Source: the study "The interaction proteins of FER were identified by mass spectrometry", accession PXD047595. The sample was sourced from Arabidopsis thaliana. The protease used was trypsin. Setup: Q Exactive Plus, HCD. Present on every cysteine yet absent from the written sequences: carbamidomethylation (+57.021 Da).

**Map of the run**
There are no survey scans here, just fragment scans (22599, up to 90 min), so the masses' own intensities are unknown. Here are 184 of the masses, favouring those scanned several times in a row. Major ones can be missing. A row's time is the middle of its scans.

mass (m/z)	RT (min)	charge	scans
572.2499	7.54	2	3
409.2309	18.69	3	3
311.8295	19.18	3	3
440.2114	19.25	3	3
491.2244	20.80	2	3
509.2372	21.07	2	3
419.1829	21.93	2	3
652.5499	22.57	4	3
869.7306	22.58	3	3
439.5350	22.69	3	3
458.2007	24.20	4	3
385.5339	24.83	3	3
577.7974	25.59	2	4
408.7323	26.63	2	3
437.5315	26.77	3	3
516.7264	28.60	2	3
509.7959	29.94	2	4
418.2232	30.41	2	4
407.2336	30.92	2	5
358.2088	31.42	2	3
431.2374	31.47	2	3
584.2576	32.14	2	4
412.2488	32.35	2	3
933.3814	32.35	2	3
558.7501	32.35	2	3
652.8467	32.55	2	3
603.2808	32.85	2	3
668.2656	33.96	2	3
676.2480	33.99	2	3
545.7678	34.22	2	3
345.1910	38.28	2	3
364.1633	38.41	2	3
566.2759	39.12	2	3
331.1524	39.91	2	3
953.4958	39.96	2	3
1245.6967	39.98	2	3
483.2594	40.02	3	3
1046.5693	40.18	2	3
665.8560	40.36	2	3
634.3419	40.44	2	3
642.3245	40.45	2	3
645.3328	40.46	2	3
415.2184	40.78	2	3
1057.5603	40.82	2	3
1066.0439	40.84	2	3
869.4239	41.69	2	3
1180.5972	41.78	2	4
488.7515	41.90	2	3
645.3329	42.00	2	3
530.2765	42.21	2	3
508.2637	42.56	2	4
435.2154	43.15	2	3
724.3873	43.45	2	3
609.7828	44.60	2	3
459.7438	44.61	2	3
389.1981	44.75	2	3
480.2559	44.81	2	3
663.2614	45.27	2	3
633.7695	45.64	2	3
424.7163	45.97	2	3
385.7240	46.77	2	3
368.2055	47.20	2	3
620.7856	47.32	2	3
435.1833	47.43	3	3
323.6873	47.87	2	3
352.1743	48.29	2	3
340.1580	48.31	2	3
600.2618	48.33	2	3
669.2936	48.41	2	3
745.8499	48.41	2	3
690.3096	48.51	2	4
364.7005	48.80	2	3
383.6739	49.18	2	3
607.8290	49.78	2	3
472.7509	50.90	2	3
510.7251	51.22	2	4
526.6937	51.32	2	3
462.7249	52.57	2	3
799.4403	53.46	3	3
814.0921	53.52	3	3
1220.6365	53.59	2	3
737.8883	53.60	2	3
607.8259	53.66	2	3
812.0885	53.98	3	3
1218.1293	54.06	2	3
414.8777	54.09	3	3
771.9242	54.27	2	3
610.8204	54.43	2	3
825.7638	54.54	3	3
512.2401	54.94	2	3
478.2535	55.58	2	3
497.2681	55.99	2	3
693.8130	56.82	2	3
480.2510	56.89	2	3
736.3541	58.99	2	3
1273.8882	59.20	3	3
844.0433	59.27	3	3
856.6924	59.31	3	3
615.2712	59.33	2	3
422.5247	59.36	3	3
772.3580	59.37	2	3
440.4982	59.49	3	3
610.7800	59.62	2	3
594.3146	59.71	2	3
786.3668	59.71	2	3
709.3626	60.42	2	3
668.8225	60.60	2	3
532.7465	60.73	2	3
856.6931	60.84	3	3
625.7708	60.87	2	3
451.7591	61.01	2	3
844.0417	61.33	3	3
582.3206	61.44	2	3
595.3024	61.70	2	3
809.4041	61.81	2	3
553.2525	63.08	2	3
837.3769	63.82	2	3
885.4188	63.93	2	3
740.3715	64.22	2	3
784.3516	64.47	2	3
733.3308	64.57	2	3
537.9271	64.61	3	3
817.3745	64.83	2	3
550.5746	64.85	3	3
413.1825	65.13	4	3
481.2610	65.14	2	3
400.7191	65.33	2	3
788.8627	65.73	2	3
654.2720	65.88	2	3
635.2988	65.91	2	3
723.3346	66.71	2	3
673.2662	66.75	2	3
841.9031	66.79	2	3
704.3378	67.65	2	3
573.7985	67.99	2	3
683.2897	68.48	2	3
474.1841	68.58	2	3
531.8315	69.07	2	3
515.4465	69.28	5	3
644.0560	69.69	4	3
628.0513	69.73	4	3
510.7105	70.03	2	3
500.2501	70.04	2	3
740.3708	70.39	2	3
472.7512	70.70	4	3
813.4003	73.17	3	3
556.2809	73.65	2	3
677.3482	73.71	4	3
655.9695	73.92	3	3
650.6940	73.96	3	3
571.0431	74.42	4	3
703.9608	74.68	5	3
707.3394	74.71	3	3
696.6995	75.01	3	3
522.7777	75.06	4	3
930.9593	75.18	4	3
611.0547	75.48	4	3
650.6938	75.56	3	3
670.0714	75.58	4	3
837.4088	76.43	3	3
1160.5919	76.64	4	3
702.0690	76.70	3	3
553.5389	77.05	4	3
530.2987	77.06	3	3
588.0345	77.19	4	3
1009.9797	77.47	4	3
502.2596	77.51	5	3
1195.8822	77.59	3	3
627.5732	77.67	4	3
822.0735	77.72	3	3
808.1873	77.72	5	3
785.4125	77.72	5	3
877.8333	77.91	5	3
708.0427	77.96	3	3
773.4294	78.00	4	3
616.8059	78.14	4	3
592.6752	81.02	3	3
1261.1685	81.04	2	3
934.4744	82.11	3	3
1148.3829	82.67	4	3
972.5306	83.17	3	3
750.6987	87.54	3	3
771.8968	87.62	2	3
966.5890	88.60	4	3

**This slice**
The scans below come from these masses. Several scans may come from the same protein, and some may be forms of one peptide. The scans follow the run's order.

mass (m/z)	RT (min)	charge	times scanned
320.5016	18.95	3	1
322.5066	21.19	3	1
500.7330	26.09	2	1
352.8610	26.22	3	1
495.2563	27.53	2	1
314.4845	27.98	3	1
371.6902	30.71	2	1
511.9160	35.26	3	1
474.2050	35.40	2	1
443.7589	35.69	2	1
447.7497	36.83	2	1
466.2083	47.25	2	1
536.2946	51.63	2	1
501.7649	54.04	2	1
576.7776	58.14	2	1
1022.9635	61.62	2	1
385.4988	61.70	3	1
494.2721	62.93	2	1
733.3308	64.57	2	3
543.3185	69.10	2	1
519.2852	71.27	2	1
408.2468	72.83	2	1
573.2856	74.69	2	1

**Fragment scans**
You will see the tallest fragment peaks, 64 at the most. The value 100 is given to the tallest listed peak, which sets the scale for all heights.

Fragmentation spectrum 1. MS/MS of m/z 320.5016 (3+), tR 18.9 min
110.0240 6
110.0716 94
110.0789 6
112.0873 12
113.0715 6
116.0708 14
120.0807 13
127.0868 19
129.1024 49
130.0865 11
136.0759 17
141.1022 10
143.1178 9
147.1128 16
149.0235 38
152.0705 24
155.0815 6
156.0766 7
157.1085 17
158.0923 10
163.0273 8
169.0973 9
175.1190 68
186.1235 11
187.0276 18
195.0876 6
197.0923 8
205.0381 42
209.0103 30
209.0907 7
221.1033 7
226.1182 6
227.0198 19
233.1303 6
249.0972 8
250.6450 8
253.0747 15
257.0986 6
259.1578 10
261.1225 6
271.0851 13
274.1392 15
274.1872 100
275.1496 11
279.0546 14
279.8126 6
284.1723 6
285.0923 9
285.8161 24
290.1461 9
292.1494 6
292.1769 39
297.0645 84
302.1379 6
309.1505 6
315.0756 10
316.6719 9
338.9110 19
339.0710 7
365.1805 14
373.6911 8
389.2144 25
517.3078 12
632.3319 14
What each peak is: 175.1190: y1 | 274.1872: y2 | 389.2144: y3 | 517.3078: y4 | 259.1578: y4^2 | 632.3319: y5 | 316.6719: y5^2 | 373.6911: y6^2 | 157.1085: y1-H2O | 158.0923: y1-NH3 | 250.6450: y4-NH3^2 | 365.1805: y6-NH3^2 | 197.0923: b2-NH3 | 186.1235: a2 | 112.0873: immonium R-NH3
Best hit: NVNDKDVR
Estimated probability: 0.99
Protein: Rubredoxin-like domain-containing protein (At5g51010, A0A178UGM8)

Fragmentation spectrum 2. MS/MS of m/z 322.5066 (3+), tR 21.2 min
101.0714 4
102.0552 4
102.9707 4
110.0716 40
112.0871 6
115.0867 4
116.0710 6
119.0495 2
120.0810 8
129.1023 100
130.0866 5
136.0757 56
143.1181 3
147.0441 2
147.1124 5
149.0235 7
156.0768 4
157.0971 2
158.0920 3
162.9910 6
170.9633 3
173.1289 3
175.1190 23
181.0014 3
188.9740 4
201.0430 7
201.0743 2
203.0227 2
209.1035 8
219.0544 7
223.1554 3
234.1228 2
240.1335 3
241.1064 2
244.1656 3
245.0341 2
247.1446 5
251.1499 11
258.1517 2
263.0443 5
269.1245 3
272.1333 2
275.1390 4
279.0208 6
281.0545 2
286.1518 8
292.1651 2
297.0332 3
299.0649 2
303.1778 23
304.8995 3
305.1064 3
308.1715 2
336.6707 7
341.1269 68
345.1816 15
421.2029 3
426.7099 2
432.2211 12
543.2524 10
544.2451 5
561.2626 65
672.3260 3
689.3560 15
What each peak is: 175.1190: y1 | 303.1778: y2 | 432.2211: y3 | 561.2626: y4 | 689.3560: y5 | 345.1816: y5^2 | 426.7099: y6^2 | 158.0920: y1-NH3 | 286.1518: y2-NH3 | 543.2524: y4-H2O | 544.2451: y4-NH3 | 272.1333: y4-H2O^2 | 672.3260: y5-NH3 | 336.6707: y5-NH3^2 | 101.0714: immonium Q | 102.0552: immonium E | 112.0871: immonium R-NH3 | 136.0757: immonium Y
Best hit: IYKEEQR
Estimated probability: 0.99
Protein: NADH dehydrogenase [ubiquinone] iron-sulfur protein 5-A (At2g47690, O82238) (or a close relative)

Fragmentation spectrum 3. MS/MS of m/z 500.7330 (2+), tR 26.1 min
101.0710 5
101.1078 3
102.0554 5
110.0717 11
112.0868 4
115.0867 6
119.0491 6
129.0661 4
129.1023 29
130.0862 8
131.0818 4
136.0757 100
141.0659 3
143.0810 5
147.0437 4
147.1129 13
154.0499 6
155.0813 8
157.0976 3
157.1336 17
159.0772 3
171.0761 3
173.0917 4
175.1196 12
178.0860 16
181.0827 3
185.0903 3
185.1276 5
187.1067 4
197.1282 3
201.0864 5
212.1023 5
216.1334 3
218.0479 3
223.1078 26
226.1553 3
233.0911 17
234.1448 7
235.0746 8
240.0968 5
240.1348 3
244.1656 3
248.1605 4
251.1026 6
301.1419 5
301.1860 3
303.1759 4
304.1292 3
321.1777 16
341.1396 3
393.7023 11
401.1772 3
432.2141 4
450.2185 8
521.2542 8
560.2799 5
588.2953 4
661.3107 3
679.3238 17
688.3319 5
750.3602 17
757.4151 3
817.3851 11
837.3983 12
What each peak is: 147.1129: y1 | 234.1448: y2 | 321.1777: y3 | 450.2185: y4 | 521.2542: y5 | 679.3238: y7 | 750.3602: y8 | 837.3983: y9 | 251.1026: b2 | 129.1023: y1-H2O | 130.0862: y1-NH3 | 216.1334: y2-H2O | 432.2141: y4-H2O | 661.3107: y7-H2O | 233.0911: b2-H2O | 304.1292: b3-H2O | 223.1078: a2 | 101.0710: int(AG-CO) | 129.0661: int(AG) | 131.0818: int(SA-CO) | 141.0659: int(SA-H2O) | 155.0813: int(TA-H2O) | 159.0772: int(SA) | 173.0917: int(TA) | 201.0864: int(AE) | 101.1078: immonium K | 102.0554: immonium E | 136.0757: immonium Y
Best hit: YSAGTAESSK
Estimated probability: 0.99
Protein: Endoglucanase 25 (KOR, Q38890)

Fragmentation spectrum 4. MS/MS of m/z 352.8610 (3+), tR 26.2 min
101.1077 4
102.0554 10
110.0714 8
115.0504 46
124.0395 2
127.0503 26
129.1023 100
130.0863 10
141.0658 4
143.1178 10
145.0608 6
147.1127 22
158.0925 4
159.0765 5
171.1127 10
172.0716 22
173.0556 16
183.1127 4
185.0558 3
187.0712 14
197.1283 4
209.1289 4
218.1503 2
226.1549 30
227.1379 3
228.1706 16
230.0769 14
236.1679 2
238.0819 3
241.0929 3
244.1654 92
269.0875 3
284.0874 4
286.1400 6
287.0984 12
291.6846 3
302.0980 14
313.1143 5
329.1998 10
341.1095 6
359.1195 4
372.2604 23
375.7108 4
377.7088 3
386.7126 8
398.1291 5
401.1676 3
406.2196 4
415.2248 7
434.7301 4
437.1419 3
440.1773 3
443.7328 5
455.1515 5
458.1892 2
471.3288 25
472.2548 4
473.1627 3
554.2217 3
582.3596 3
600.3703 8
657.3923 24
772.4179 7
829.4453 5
What each peak is: 147.1127: y1 | 244.1654: y2 | 372.2604: y3 | 471.3288: y4 | 236.1679: y4^2 | 600.3703: y5 | 657.3923: y6 | 329.1998: y6^2 | 772.4179: y7 | 386.7126: y7^2 | 829.4453: y8 | 415.2248: y8^2 | 443.7328: y9^2 | 171.1127: b2 | 129.1023: y1-H2O | 130.0863: y1-NH3 | 226.1549: y2-H2O | 227.1379: y2-NH3 | 582.3596: y5-H2O | 291.6846: y5-H2O^2 | 377.7088: y7-H2O^2 | 406.2196: y8-H2O^2 | 434.7301: y9-H2O^2 | 143.1178: a2 | 115.0504: int(GG) | 145.0608: int(GD-CO) | 159.0765: int(GE-CO) | 172.0716: int(GGG) | 173.0556: int(GD) | 187.0712: int(GE) | 228.1706: int(VK) | 230.0769: int(GGD) | 284.0874: int(DGE-H2O) | 286.1400: int(GEV) | 287.0984: int(GGGD) | 302.0980: int(DGE) | 359.1195: int(GDGE) | 401.1676: int(DGEV) | 101.1077: immonium K | 102.0554: immonium E
Best hit: LGGGDGEVKPK
Estimated probability: 0.99
Protein: Transmembrane protein (Q8L8Q5)

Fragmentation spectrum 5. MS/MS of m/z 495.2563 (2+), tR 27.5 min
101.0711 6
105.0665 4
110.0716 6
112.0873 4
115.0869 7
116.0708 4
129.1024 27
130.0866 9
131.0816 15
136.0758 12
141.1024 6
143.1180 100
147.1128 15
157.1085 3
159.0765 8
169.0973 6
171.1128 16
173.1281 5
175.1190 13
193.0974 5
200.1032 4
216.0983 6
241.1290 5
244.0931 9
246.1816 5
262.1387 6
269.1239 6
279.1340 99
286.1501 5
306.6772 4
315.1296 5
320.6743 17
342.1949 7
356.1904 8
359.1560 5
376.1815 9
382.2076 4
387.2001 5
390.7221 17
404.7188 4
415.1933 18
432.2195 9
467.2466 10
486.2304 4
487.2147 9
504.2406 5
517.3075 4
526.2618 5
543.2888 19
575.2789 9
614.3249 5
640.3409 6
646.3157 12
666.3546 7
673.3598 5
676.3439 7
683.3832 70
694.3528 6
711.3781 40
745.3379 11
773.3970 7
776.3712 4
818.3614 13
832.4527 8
What each peak is: 279.1340: y2 | 286.1501: b2 | 415.1933: b3 | 543.2888: b4 | 640.3409: b5 | 320.6743: b5^2 | 711.3781: b6 | 356.1904: b6^2 | 404.7188: b7^2 | 269.1239: b2-NH3 | 526.2618: b4-NH3 | 694.3528: b6-NH3 | 387.2001: a3 | 683.3832: a6 | 112.0873: immonium R-NH3 | 136.0758: immonium Y
Best hit: REEKPAPY
Estimated probability: 0.98
Protein: Ribonuclease TUDOR 1 (TSN1, Q8VZG7) (or a close relative)

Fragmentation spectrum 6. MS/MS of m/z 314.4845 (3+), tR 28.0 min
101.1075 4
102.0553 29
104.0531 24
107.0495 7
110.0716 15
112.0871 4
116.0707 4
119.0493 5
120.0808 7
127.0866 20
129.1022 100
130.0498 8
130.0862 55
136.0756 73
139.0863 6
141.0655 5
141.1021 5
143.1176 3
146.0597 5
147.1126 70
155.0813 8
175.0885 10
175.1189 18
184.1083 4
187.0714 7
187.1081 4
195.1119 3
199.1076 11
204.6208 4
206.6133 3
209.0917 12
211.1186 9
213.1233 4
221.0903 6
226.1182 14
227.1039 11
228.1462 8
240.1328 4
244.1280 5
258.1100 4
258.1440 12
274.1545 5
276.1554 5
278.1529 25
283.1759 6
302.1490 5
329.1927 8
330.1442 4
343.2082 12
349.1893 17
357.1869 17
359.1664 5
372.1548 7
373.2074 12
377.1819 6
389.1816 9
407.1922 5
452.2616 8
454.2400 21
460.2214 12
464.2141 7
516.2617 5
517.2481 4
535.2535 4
What each peak is: 147.1126: y1 | 278.1529: y2 | 349.1893: y3 | 535.2535: y5 | 244.1280: b2 | 407.1922: b3 | 464.2141: b4 | 129.1022: y1-H2O | 130.0862: y1-NH3 | 460.2214: y4-H2O | 517.2481: y5-H2O | 226.1182: b2-H2O | 227.1039: b2-NH3 | 389.1816: b3-H2O | 187.0714: int(GE) | 221.0903: int(YG) | 258.1100: int(GEA) | 101.1075: immonium K | 102.0553: immonium E | 104.0531: immonium M | 136.0756: immonium Y
Best hit: DKYGEAMK
Estimated probability: 0.99
Protein: Adenosine kinase 1 (ADK1, Q9SF85) (or a close relative)

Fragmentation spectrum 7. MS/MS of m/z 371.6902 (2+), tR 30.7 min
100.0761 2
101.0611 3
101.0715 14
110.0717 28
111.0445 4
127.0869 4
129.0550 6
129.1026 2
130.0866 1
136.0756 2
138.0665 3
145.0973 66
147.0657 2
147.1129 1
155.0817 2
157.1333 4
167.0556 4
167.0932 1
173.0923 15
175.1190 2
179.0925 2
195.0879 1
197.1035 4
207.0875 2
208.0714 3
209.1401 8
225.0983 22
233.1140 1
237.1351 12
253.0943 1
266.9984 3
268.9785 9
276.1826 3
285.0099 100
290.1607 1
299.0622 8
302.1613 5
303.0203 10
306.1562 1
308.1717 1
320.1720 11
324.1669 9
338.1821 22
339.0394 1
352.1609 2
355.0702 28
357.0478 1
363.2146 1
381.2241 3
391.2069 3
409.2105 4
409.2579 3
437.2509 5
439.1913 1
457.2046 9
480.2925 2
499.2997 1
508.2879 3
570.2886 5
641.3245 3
What each peak is: 233.1140: y2 | 457.2046: y4 | 570.2886: y5 | 641.3245: y6 | 173.0923: b2 | 352.1609: y3-H2O | 439.1913: y4-H2O | 155.0817: b2-H2O | 145.0973: a2 | 306.1562: int(SHV-H2O) | 320.1720: int(LSH-H2O) | 324.1669: int(SHV) | 338.1821: int(LSH) | 437.2509: int(LSHV) | 110.0717: immonium H
Best hit: TALSHVD
Estimated probability: 0.60
Protein: Large ribosomal subunit protein uL6z/uL6y (RPL9B, P49209) (or a close relative), if the peptide is right

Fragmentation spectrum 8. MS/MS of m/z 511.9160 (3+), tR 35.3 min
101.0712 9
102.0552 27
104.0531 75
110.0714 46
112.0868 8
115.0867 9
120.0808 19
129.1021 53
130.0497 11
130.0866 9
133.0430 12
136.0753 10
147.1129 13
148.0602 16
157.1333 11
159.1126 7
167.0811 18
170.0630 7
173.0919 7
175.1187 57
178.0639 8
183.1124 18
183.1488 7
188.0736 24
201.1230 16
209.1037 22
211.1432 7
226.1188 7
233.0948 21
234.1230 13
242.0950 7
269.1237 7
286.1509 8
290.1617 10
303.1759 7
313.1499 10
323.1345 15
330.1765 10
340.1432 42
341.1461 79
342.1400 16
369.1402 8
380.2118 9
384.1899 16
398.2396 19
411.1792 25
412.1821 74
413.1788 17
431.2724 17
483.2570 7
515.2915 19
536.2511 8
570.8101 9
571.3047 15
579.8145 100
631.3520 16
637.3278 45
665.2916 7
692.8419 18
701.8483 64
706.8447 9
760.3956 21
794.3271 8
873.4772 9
What each peak is: 175.1187: y1 | 303.1759: y2 | 431.2724: y3 | 631.3520: y5 | 760.3956: y6 | 873.4772: y7 | 515.2915: y8^2 | 579.8145: y9^2 | 637.3278: y10^2 | 701.8483: y11^2 | 286.1509: y2-NH3 | 570.8101: y9-H2O^2 | 571.3047: y9-NH3^2 | 692.8419: y11-H2O^2 | 233.0948: a2 | 101.0712: immonium Q | 102.0552: immonium E | 104.0531: immonium M | 112.0868: immonium R-NH3
Best hit: MEDERIEAEKQR
Estimated probability: 0.99
Protein: Large ribosomal subunit protein bL9c (RPL9, P25864)

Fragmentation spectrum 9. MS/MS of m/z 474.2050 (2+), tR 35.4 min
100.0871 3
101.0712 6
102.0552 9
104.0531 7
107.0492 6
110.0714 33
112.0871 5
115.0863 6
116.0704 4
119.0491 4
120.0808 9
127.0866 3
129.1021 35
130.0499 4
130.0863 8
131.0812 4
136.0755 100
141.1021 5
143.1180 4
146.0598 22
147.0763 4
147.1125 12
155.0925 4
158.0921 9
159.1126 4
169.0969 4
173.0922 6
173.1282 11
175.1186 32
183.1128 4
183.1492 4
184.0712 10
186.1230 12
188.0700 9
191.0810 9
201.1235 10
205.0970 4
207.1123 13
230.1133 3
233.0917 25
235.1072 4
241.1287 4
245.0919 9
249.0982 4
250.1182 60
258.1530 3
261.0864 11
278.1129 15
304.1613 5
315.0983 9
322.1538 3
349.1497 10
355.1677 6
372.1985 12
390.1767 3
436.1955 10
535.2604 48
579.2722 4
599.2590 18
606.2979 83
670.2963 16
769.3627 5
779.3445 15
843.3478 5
What each peak is: 175.1186: y1 | 322.1538: y2 | 436.1955: y3 | 599.2590: y4 | 670.2963: y5 | 278.1129: b2 | 349.1497: b3 | 158.0921: y1-NH3 | 258.1530: y2-CH4SO | 372.1985: y3-CH4SO | 535.2604: y4-CH4SO | 606.2979: y5-CH4SO | 769.3627: y6-CH4SO | 261.0864: b2-NH3 | 250.1182: a2 | 104.0531: immonium M | 112.0871: immonium R-NH3 | 136.0755: immonium Y
Best hit: NYAYNM(+15.99)R
Estimated probability: 0.99
Protein: Heat shock 70 kDa protein 1 (HSP70-1, P22953) (or a close relative)

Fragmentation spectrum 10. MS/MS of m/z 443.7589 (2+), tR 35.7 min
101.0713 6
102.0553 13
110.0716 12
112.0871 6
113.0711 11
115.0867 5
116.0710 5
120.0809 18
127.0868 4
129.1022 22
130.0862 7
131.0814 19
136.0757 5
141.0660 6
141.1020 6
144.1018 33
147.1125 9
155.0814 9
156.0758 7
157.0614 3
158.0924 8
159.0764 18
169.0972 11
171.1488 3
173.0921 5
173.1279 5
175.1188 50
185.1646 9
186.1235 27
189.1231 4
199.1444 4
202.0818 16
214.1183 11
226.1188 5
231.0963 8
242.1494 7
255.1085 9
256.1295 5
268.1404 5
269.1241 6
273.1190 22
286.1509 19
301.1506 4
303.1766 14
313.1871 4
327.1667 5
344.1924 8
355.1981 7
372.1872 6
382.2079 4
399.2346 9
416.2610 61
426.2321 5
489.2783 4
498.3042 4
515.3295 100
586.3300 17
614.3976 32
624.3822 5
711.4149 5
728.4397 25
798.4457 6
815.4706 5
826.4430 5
What each peak is: 175.1188: y1 | 303.1766: y2 | 416.2610: y3 | 515.3295: y4 | 614.3976: y5 | 728.4397: y6 | 815.4706: y7 | 159.0764: b2 | 273.1190: b3 | 372.1872: b4 | 158.0924: y1-NH3 | 286.1509: y2-NH3 | 399.2346: y3-NH3 | 498.3042: y4-NH3 | 711.4149: y6-NH3 | 798.4457: y7-NH3 | 141.0660: b2-H2O | 255.1085: b3-H2O | 131.0814: a2 | 344.1924: a4 | 171.1488: int(VV-CO) | 186.1235: int(NV-CO) | 199.1444: int(VV) | 202.0818: int(SN) | 214.1183: int(NV) | 242.1494: int(IQ) | 301.1506: int(SNV) | 313.1871: int(NVV) | 101.0713: immonium Q | 112.0871: immonium R-NH3
Best hit: ASNVVIQR
Estimated probability: 0.99
Protein: Adenosine kinase 1 (ADK1, Q9SF85) (or a close relative)

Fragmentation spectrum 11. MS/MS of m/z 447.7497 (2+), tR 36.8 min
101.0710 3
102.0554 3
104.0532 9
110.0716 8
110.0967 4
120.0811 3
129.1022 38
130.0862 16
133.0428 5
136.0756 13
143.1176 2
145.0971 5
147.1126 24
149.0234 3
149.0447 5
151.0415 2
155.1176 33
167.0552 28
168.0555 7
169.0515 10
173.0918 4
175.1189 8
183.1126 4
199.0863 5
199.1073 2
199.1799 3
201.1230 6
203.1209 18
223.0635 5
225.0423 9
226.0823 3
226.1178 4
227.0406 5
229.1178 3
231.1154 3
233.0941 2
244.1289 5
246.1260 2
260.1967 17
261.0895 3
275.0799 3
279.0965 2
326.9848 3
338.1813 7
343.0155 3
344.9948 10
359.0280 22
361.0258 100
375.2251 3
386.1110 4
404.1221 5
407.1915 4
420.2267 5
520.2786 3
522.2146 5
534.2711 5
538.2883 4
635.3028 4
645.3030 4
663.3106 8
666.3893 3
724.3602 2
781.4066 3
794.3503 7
What each peak is: 147.1126: y1 | 260.1967: y2 | 375.2251: y3 | 538.2883: y4 | 666.3893: y5 | 781.4066: y6 | 229.1178: b2 | 520.2786: b4 | 635.3028: b5 | 129.1022: y1-H2O | 130.0862: y1-NH3 | 201.1230: a2 | 136.0756: immonium Y
Best hit: LDKYDIK
Estimated probability: 0.99
Protein: Adenosine kinase 1 (ADK1, Q9SF85)

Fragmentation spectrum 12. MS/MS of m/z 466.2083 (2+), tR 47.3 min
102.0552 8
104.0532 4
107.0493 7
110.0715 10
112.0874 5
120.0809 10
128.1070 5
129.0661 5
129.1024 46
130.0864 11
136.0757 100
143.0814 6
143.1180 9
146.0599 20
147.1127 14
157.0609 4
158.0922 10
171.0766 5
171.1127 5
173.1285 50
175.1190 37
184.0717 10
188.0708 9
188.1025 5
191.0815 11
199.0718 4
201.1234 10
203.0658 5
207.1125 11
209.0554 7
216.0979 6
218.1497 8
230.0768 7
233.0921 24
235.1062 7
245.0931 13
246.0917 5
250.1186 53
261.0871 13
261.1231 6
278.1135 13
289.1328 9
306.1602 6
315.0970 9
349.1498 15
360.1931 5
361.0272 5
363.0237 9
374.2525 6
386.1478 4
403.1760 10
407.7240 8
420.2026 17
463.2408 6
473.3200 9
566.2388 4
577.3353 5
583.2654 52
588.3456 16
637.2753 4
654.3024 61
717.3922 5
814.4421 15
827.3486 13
Compared with scan 9, this peptide measures about 15.99 Da lighter. The peaks in common include that scan's b2, b3 and y1. Shifted by that mass: scan 9's y2 to 306.1602, y3 to 420.2026, y4 to 583.2654, y5 to 654.3024.
What each peak is: 175.1190: y1 | 306.1602: y2 | 420.2026: y3 | 583.2654: y4 | 654.3024: y5 | 278.1135: b2 | 349.1498: b3 | 158.0922: y1-NH3 | 289.1328: y2-NH3 | 403.1760: y3-NH3 | 566.2388: y4-NH3 | 637.2753: y5-NH3 | 261.0871: b2-NH3 | 250.1186: a2 | 207.1125: int(YA-CO) | 235.1062: int(YA) | 246.0917: int(NM) | 104.0532: immonium M | 112.0874: immonium R-NH3 | 136.0757: immonium Y
Best hit: NYAYNMR
Estimated probability: 0.99
Protein: Heat shock 70 kDa protein 1 (HSP70-1, P22953) (or a close relative)

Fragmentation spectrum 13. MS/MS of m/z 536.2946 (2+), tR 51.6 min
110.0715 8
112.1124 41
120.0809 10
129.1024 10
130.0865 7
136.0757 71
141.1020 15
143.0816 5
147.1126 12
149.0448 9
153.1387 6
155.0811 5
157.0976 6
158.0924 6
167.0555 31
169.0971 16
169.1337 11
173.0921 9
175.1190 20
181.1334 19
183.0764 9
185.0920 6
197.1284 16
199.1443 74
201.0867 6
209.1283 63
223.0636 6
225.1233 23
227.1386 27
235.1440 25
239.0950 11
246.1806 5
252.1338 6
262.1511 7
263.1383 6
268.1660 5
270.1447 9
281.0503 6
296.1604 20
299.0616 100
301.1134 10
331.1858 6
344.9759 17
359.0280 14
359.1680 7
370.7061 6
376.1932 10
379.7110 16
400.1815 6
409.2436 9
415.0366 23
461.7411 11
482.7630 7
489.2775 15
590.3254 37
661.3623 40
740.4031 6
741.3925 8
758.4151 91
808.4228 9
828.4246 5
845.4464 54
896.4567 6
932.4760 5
What each peak is: none
Best hit: unassigned

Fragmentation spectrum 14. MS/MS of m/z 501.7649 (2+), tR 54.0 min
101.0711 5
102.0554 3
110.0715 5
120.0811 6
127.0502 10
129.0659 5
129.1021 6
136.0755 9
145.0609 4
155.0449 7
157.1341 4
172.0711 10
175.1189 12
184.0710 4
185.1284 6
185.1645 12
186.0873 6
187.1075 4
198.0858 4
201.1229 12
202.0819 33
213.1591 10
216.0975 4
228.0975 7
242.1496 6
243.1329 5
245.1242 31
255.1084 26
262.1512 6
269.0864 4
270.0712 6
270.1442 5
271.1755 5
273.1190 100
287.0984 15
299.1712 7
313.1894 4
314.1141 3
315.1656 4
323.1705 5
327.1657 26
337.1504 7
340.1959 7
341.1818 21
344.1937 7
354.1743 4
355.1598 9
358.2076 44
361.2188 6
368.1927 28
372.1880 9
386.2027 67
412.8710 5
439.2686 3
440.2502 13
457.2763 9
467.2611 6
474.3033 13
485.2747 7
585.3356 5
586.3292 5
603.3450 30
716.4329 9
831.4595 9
What each peak is: 175.1189: y1 | 262.1512: y2 | 361.2188: y3 | 474.3033: y4 | 603.3450: y5 | 716.4329: y6 | 831.4595: y7 | 172.0711: b2 | 287.0984: b3 | 245.1242: y2-NH3 | 344.1937: y3-NH3 | 457.2763: y4-NH3 | 585.3356: y5-H2O | 155.0449: b2-NH3 | 269.0864: b3-H2O | 270.0712: b3-NH3 | 102.0554: immonium E
Best hit: GNDIELVSR
Estimated probability: 0.99
Protein: Large ribosomal subunit protein uL6z/uL6y (RPL9B, P49209) (or a close relative)

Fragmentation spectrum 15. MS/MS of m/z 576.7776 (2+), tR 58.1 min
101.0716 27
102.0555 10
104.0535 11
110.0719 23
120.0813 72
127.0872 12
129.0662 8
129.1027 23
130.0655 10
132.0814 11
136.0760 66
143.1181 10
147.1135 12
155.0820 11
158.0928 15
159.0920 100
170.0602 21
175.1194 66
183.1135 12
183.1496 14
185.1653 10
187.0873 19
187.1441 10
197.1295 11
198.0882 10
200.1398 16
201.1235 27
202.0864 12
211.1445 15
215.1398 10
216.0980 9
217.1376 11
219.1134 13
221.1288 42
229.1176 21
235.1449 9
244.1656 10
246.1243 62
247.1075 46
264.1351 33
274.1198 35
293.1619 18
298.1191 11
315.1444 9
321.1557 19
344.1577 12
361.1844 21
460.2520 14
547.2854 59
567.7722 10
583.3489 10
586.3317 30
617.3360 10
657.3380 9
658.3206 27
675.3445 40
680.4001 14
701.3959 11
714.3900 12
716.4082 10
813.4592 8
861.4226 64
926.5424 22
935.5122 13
What each peak is: 175.1194: y1 | 361.1844: y3 | 460.2520: y4 | 547.2854: y5 | 675.3445: y6 | 861.4226: y7 | 158.0928: y1-NH3 | 344.1577: y3-NH3 | 657.3380: y6-H2O | 658.3206: y6-NH3 | 274.1198: b2-H2O | 101.0716: a1 | 264.1351: a2 | 567.7722: precursor-H2O^2 | 198.0882: int(QS-H2O) | 216.0980: int(QS) | 315.1444: int(WQ) | 102.0555: immonium E | 136.0760: immonium Y | 159.0920: immonium W
Best hit: QYWQSVGER
Estimated probability: 0.99
Protein: Transmembrane protein (Q8L8Q5)

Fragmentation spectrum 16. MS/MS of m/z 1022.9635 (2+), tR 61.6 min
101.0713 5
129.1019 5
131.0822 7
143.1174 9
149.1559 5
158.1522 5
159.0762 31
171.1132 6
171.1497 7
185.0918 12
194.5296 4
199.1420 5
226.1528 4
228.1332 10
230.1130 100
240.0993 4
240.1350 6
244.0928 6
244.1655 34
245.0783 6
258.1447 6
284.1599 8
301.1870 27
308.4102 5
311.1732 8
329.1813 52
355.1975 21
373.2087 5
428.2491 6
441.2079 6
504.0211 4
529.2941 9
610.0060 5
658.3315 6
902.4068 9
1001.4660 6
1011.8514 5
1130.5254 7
What each peak is: 244.1655: y2 | 373.2087: y3 | 529.2941: y5 | 658.3315: y6 | 902.4068: y8 | 1001.4660: y9 | 1130.5254: y10 | 159.0762: b2 | 230.1130: b3 | 329.1813: b4 | 428.2491: b5 | 129.1019: y1-H2O | 226.1528: y2-H2O | 355.1975: y3-H2O | 311.1732: b4-H2O | 131.0822: a2 | 301.1870: a4 | 143.1174: int(AV-CO) | 171.1132: int(AV) | 171.1497: int(VV-CO) | 199.1420: int(VV) | 228.1332: int(VQ) | 244.0928: int(QD) | 245.0783: int(DE) | 101.0713: immonium Q
Best hit: SAAVVQDDEEVDEEGVEPK
Estimated probability: 0.99
Protein: Nascent polypeptide-associated complex subunit alpha-like protein 1 (At3g12390, Q9LHG9)

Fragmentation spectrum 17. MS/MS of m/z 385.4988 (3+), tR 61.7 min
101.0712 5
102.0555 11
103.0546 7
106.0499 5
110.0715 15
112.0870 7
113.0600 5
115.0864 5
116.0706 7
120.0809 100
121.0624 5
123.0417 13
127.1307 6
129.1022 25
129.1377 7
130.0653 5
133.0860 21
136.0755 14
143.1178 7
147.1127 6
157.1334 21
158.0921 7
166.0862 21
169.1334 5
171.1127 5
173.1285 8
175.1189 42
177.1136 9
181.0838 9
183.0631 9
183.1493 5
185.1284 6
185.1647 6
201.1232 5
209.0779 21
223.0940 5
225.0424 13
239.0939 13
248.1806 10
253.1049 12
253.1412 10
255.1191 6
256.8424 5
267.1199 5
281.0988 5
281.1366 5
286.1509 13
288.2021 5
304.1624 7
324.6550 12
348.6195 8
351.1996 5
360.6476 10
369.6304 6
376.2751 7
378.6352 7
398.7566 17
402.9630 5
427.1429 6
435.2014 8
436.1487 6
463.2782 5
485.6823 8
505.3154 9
What each peak is: 175.1189: y1 | 304.1624: y2 | 435.2014: y3 | 378.6352: y6^2 | 436.1487: y7^2 | 485.6823: y8^2 | 185.1284: b2 | 158.0921: y1-NH3 | 286.1509: y2-H2O | 369.6304: y6-H2O^2 | 427.1429: y7-H2O^2 | 157.1334: a2 | 102.0555: immonium E | 112.0870: immonium R-NH3
Best hit: ALVDAPDMER with a calcium ion in place of two protons (+37.947 Da); the site is not settled
Estimated probability: 0.90
Protein: Large ribosomal subunit protein eL14y (RPL14B, Q9T043) (or a close relative)

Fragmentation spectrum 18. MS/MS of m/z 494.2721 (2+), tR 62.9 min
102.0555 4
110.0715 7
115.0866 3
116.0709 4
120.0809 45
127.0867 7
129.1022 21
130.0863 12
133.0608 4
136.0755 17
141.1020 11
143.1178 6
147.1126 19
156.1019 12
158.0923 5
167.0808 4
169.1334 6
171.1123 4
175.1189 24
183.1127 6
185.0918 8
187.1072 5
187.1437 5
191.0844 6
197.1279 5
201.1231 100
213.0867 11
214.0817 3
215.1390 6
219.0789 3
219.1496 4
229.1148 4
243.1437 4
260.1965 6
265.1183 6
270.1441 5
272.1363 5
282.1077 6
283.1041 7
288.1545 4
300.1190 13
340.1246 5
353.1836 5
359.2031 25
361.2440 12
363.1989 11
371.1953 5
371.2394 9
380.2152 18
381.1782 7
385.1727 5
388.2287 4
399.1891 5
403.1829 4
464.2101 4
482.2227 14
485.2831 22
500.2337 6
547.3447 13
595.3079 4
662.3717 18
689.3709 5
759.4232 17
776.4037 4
What each peak is: 147.1126: y1 | 260.1965: y2 | 361.2440: y3 | 547.3447: y5 | 662.3717: y6 | 759.4232: y7 | 380.2152: y7^2 | 229.1148: b2 | 129.1022: y1-H2O | 130.0863: y1-NH3 | 201.1231: a2 | 270.1441: int(SVT-H2O) | 282.1077: int(PDS-H2O) | 288.1545: int(SVT) | 300.1190: int(PDS) | 399.1891: int(PDSV) | 403.1829: int(DSVT) | 500.2337: int(PDSVT)
Best hit: DIPDSVTIK
Estimated probability: 0.99
Protein: Large ribosomal subunit protein uL6z/uL6y (RPL9B, P49209)

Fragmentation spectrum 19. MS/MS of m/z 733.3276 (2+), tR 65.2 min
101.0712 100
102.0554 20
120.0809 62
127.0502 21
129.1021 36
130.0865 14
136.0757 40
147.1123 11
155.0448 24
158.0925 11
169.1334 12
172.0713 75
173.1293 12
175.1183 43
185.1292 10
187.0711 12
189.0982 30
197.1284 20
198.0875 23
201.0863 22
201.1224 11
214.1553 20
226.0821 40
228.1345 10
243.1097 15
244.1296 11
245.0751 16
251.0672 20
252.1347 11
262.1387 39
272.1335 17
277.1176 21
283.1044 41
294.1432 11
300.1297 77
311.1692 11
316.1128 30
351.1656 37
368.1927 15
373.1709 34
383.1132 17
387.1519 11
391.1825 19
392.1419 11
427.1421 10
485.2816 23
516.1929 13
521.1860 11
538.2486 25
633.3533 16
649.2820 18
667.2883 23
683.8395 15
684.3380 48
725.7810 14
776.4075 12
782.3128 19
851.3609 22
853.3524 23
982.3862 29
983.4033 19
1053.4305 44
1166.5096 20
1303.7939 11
What each peak is: 147.1123: y1 | 262.1387: y2 | 391.1825: y3 | 538.2486: y4 | 667.2883: y5 | 782.3128: y6 | 853.3524: y7 | 982.3862: y8 | 1053.4305: y9 | 1166.5096: y10 | 172.0713: b2 | 300.1297: b3 | 684.3380: b7 | 129.1021: y1-H2O | 130.0865: y1-NH3 | 244.1296: y2-H2O | 373.1709: y3-H2O | 649.2820: y5-H2O | 155.0448: b2-NH3 | 283.1044: b3-NH3 | 272.1335: a3 | 185.1292: int(LA) | 187.0711: int(AD) | 201.0863: int(AE) | 243.1097: int(NQ) | 245.0751: int(DE) | 277.1176: int(EF) | 316.1128: int(EAD) | 387.1519: int(AEAD) | 392.1419: int(DEF) | 521.1860: int(DEFE) | 101.0712: immonium Q | 102.0554: immonium E | 120.0809: immonium F
Best hit: GNQLAEADEFEDK
Estimated probability: 0.99
Protein: Heat shock 70 kDa protein 1 (HSP70-1, P22953) (or a close relative)

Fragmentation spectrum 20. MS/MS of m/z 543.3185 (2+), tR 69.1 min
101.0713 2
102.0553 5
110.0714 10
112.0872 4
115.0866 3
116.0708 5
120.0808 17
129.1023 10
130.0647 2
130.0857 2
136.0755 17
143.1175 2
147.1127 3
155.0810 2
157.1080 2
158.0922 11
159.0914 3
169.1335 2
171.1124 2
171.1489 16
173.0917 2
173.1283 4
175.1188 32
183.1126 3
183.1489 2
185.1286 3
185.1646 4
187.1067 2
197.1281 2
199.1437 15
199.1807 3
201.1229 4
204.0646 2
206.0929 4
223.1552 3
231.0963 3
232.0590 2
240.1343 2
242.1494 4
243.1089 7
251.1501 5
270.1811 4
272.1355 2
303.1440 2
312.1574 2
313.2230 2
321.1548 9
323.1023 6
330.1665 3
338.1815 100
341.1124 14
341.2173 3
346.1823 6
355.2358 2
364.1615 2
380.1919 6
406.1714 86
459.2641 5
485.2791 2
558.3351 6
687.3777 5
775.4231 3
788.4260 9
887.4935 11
What each peak is: 175.1188: y1 | 346.1823: y4 | 459.2641: y5 | 558.3351: y6 | 687.3777: y7 | 788.4260: y8 | 887.4935: y9 | 199.1437: b2 | 157.1080: y1-H2O | 158.0922: y1-NH3 | 272.1355: y3-NH3 | 171.1489: a2 | 270.1811: int(VLG) | 312.1574: int(VTE-H2O) | 330.1665: int(VTE) | 102.0553: immonium E | 112.0872: immonium R-NH3
Best hit: VVVTEVLGGGR
Estimated probability: 0.99
Protein: Ribonuclease TUDOR 1 (TSN1, Q8VZG7) (or a close relative)

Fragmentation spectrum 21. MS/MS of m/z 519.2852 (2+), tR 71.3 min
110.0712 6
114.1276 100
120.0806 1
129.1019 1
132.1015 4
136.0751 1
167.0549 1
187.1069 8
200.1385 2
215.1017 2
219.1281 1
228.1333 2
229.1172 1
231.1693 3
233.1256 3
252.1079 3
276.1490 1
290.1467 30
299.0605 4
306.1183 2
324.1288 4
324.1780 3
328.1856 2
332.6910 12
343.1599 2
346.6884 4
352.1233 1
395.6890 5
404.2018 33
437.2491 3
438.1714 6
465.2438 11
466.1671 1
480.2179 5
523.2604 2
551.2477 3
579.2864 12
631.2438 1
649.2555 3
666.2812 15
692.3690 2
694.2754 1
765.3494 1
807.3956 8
What each peak is: none
Best hit: unidentified

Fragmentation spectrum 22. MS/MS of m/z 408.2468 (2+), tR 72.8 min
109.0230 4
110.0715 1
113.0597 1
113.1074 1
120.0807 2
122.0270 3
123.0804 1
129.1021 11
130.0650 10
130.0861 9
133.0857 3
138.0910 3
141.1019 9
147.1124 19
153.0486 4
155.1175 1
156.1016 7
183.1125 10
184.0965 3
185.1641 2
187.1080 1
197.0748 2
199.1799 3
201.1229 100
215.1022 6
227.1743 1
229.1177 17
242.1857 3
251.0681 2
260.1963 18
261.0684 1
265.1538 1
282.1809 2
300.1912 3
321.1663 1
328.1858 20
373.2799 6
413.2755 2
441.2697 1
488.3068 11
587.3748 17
What each peak is: 147.1124: y1 | 260.1963: y2 | 373.2799: y3 | 488.3068: y4 | 587.3748: y5 | 229.1177: b2 | 328.1858: b3 | 129.1021: y1-H2O | 130.0861: y1-NH3 | 242.1857: y2-H2O | 201.1229: a2 | 300.1912: a3 | 187.1080: int(VD-CO) | 199.1799: int(II-CO) | 215.1022: int(VD) | 227.1743: int(II) | 441.2697: int(LVDI)
Best hit: DLVDIIK
Estimated probability: 0.95
Protein: Large ribosomal subunit protein bL9c (RPL9, P25864) (or a close relative)

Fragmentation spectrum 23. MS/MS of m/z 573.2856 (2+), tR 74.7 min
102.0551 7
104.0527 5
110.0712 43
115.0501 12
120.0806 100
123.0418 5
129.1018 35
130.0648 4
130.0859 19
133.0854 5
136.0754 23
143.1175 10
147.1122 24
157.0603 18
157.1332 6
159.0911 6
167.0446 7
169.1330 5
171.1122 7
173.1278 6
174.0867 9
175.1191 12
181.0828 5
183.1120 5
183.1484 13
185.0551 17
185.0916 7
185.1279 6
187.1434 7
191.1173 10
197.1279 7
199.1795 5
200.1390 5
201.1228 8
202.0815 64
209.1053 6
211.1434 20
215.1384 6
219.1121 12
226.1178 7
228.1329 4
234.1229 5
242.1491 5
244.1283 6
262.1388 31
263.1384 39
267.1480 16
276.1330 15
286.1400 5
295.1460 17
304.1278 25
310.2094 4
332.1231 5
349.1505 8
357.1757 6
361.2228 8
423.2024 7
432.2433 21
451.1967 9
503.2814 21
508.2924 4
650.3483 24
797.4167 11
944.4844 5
What each peak is: 147.1122: y1 | 262.1388: y2 | 432.2433: y4 | 503.2814: y5 | 650.3483: y6 | 797.4167: y7 | 944.4844: y8 | 202.0815: b2 | 349.1505: b3 | 129.1018: y1-H2O | 130.0859: y1-NH3 | 244.1283: y2-H2O | 185.0551: b2-NH3 | 332.1231: b3-NH3 | 174.0867: a2 | 143.1175: int(GI-CO) | 171.1122: int(GI) | 191.1173: int(FA-CO) | 219.1121: int(FA) | 242.1491: int(AGI) | 276.1330: int(FAG) | 286.1400: int(GID) | 357.1757: int(AGID) | 423.2024: int(FFAG) | 120.0806: immonium F
Best hit: SNFFFAGIDK
Estimated probability: 0.99
Protein: 3-hydroxyacyl-[acyl-carrier-protein] dehydratase (At5g10160, Q9LX13)

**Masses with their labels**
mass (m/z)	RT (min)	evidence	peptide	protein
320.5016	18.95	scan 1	NVNDKDVR	Rubredoxin-like domain-containing protein (A0A178UGM8)
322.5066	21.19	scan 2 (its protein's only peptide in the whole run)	IYKEEQR	At2g47690 (or a close relative) (rests on one peptide)
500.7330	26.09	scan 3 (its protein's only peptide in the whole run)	YSAGTAESSK	KOR (rests on one peptide)
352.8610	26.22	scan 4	LGGGDGEVKPK	Transmembrane protein (Q8L8Q5)
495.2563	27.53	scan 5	REEKPAPY	TSN1 (or a close relative)
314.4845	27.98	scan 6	DKYGEAMK	ADK1 (or a close relative)
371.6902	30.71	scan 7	TALSHVD (uncertain)	RPL9B (or a close relative), if the peptide is right
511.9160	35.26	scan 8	MEDERIEAEKQR	RPL9
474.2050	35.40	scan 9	NYAYNM(+15.99)R	HSP70-1 (or a close relative)
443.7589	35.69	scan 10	ASNVVIQR	ADK1 (or a close relative)
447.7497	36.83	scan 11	LDKYDIK	ADK1
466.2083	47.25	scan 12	NYAYNMR	HSP70-1 (or a close relative)
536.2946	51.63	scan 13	unassigned	-
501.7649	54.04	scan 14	GNDIELVSR	RPL9B (or a close relative)
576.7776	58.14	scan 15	QYWQSVGER	Transmembrane protein (Q8L8Q5)
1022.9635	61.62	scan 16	SAAVVQDDEEVDEEGVEPK	At3g12390
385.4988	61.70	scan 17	ALVDAPDMER, carrying a calcium ion in place of two protons (+37.947 Da) at an undetermined site	RPL14B (or a close relative)
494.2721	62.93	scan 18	DIPDSVTIK	RPL9B
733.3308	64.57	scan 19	GNQLAEADEFEDK	HSP70-1 (or a close relative)
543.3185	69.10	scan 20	VVVTEVLGGGR	TSN1 (or a close relative)
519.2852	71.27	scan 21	unassigned	-
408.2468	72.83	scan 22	DLVDIIK	RPL9 (or a close relative)
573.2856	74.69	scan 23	SNFFFAGIDK	3-hydroxyacyl-[acyl-carrier-protein] dehydratase (Q9LX13)

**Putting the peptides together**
- Scans 4 and 15: 2 peptides of Transmembrane protein (Q8L8Q5). These scans cover residues 54-64 and 78-86 of its 125 residues.
- Scans 5 and 20: 2 peptides of Ribonuclease TUDOR 1 (TSN1, Q8VZG7). These scans cover residues 426-433 and 739-749 of its 991 residues. Each could also come from a close relative.
- Scans 6, 10 and 11: 3 peptides of Adenosine kinase 1 (ADK1, Q9SF85). These scans cover residues 29-35, 93-100 and 325-332 of its 344 residues. 2 of the peptides could also come from a close relative.
- Scans 8 and 22: 2 peptides of Large ribosomal subunit protein bL9c (RPL9, P25864). These scans cover residues 98-109 and 147-153 of its 197 residues. 1 of the peptides could also come from a close relative.
- Scans 9, 12 and 19: 2 peptides of Heat shock 70 kDa protein 1 (HSP70-1, P22953). These scans cover residues 550-556 and 589-601 of its 651 residues. Each could also come from a close relative.
- Scans 14 and 18: 2 peptides of Large ribosomal subunit protein uL6z/uL6y (RPL9B, P49209). These scans cover residues 11-19 and 151-159 of its 194 residues. 1 of the peptides could also come from a close relative. Scan 7 may belong here too.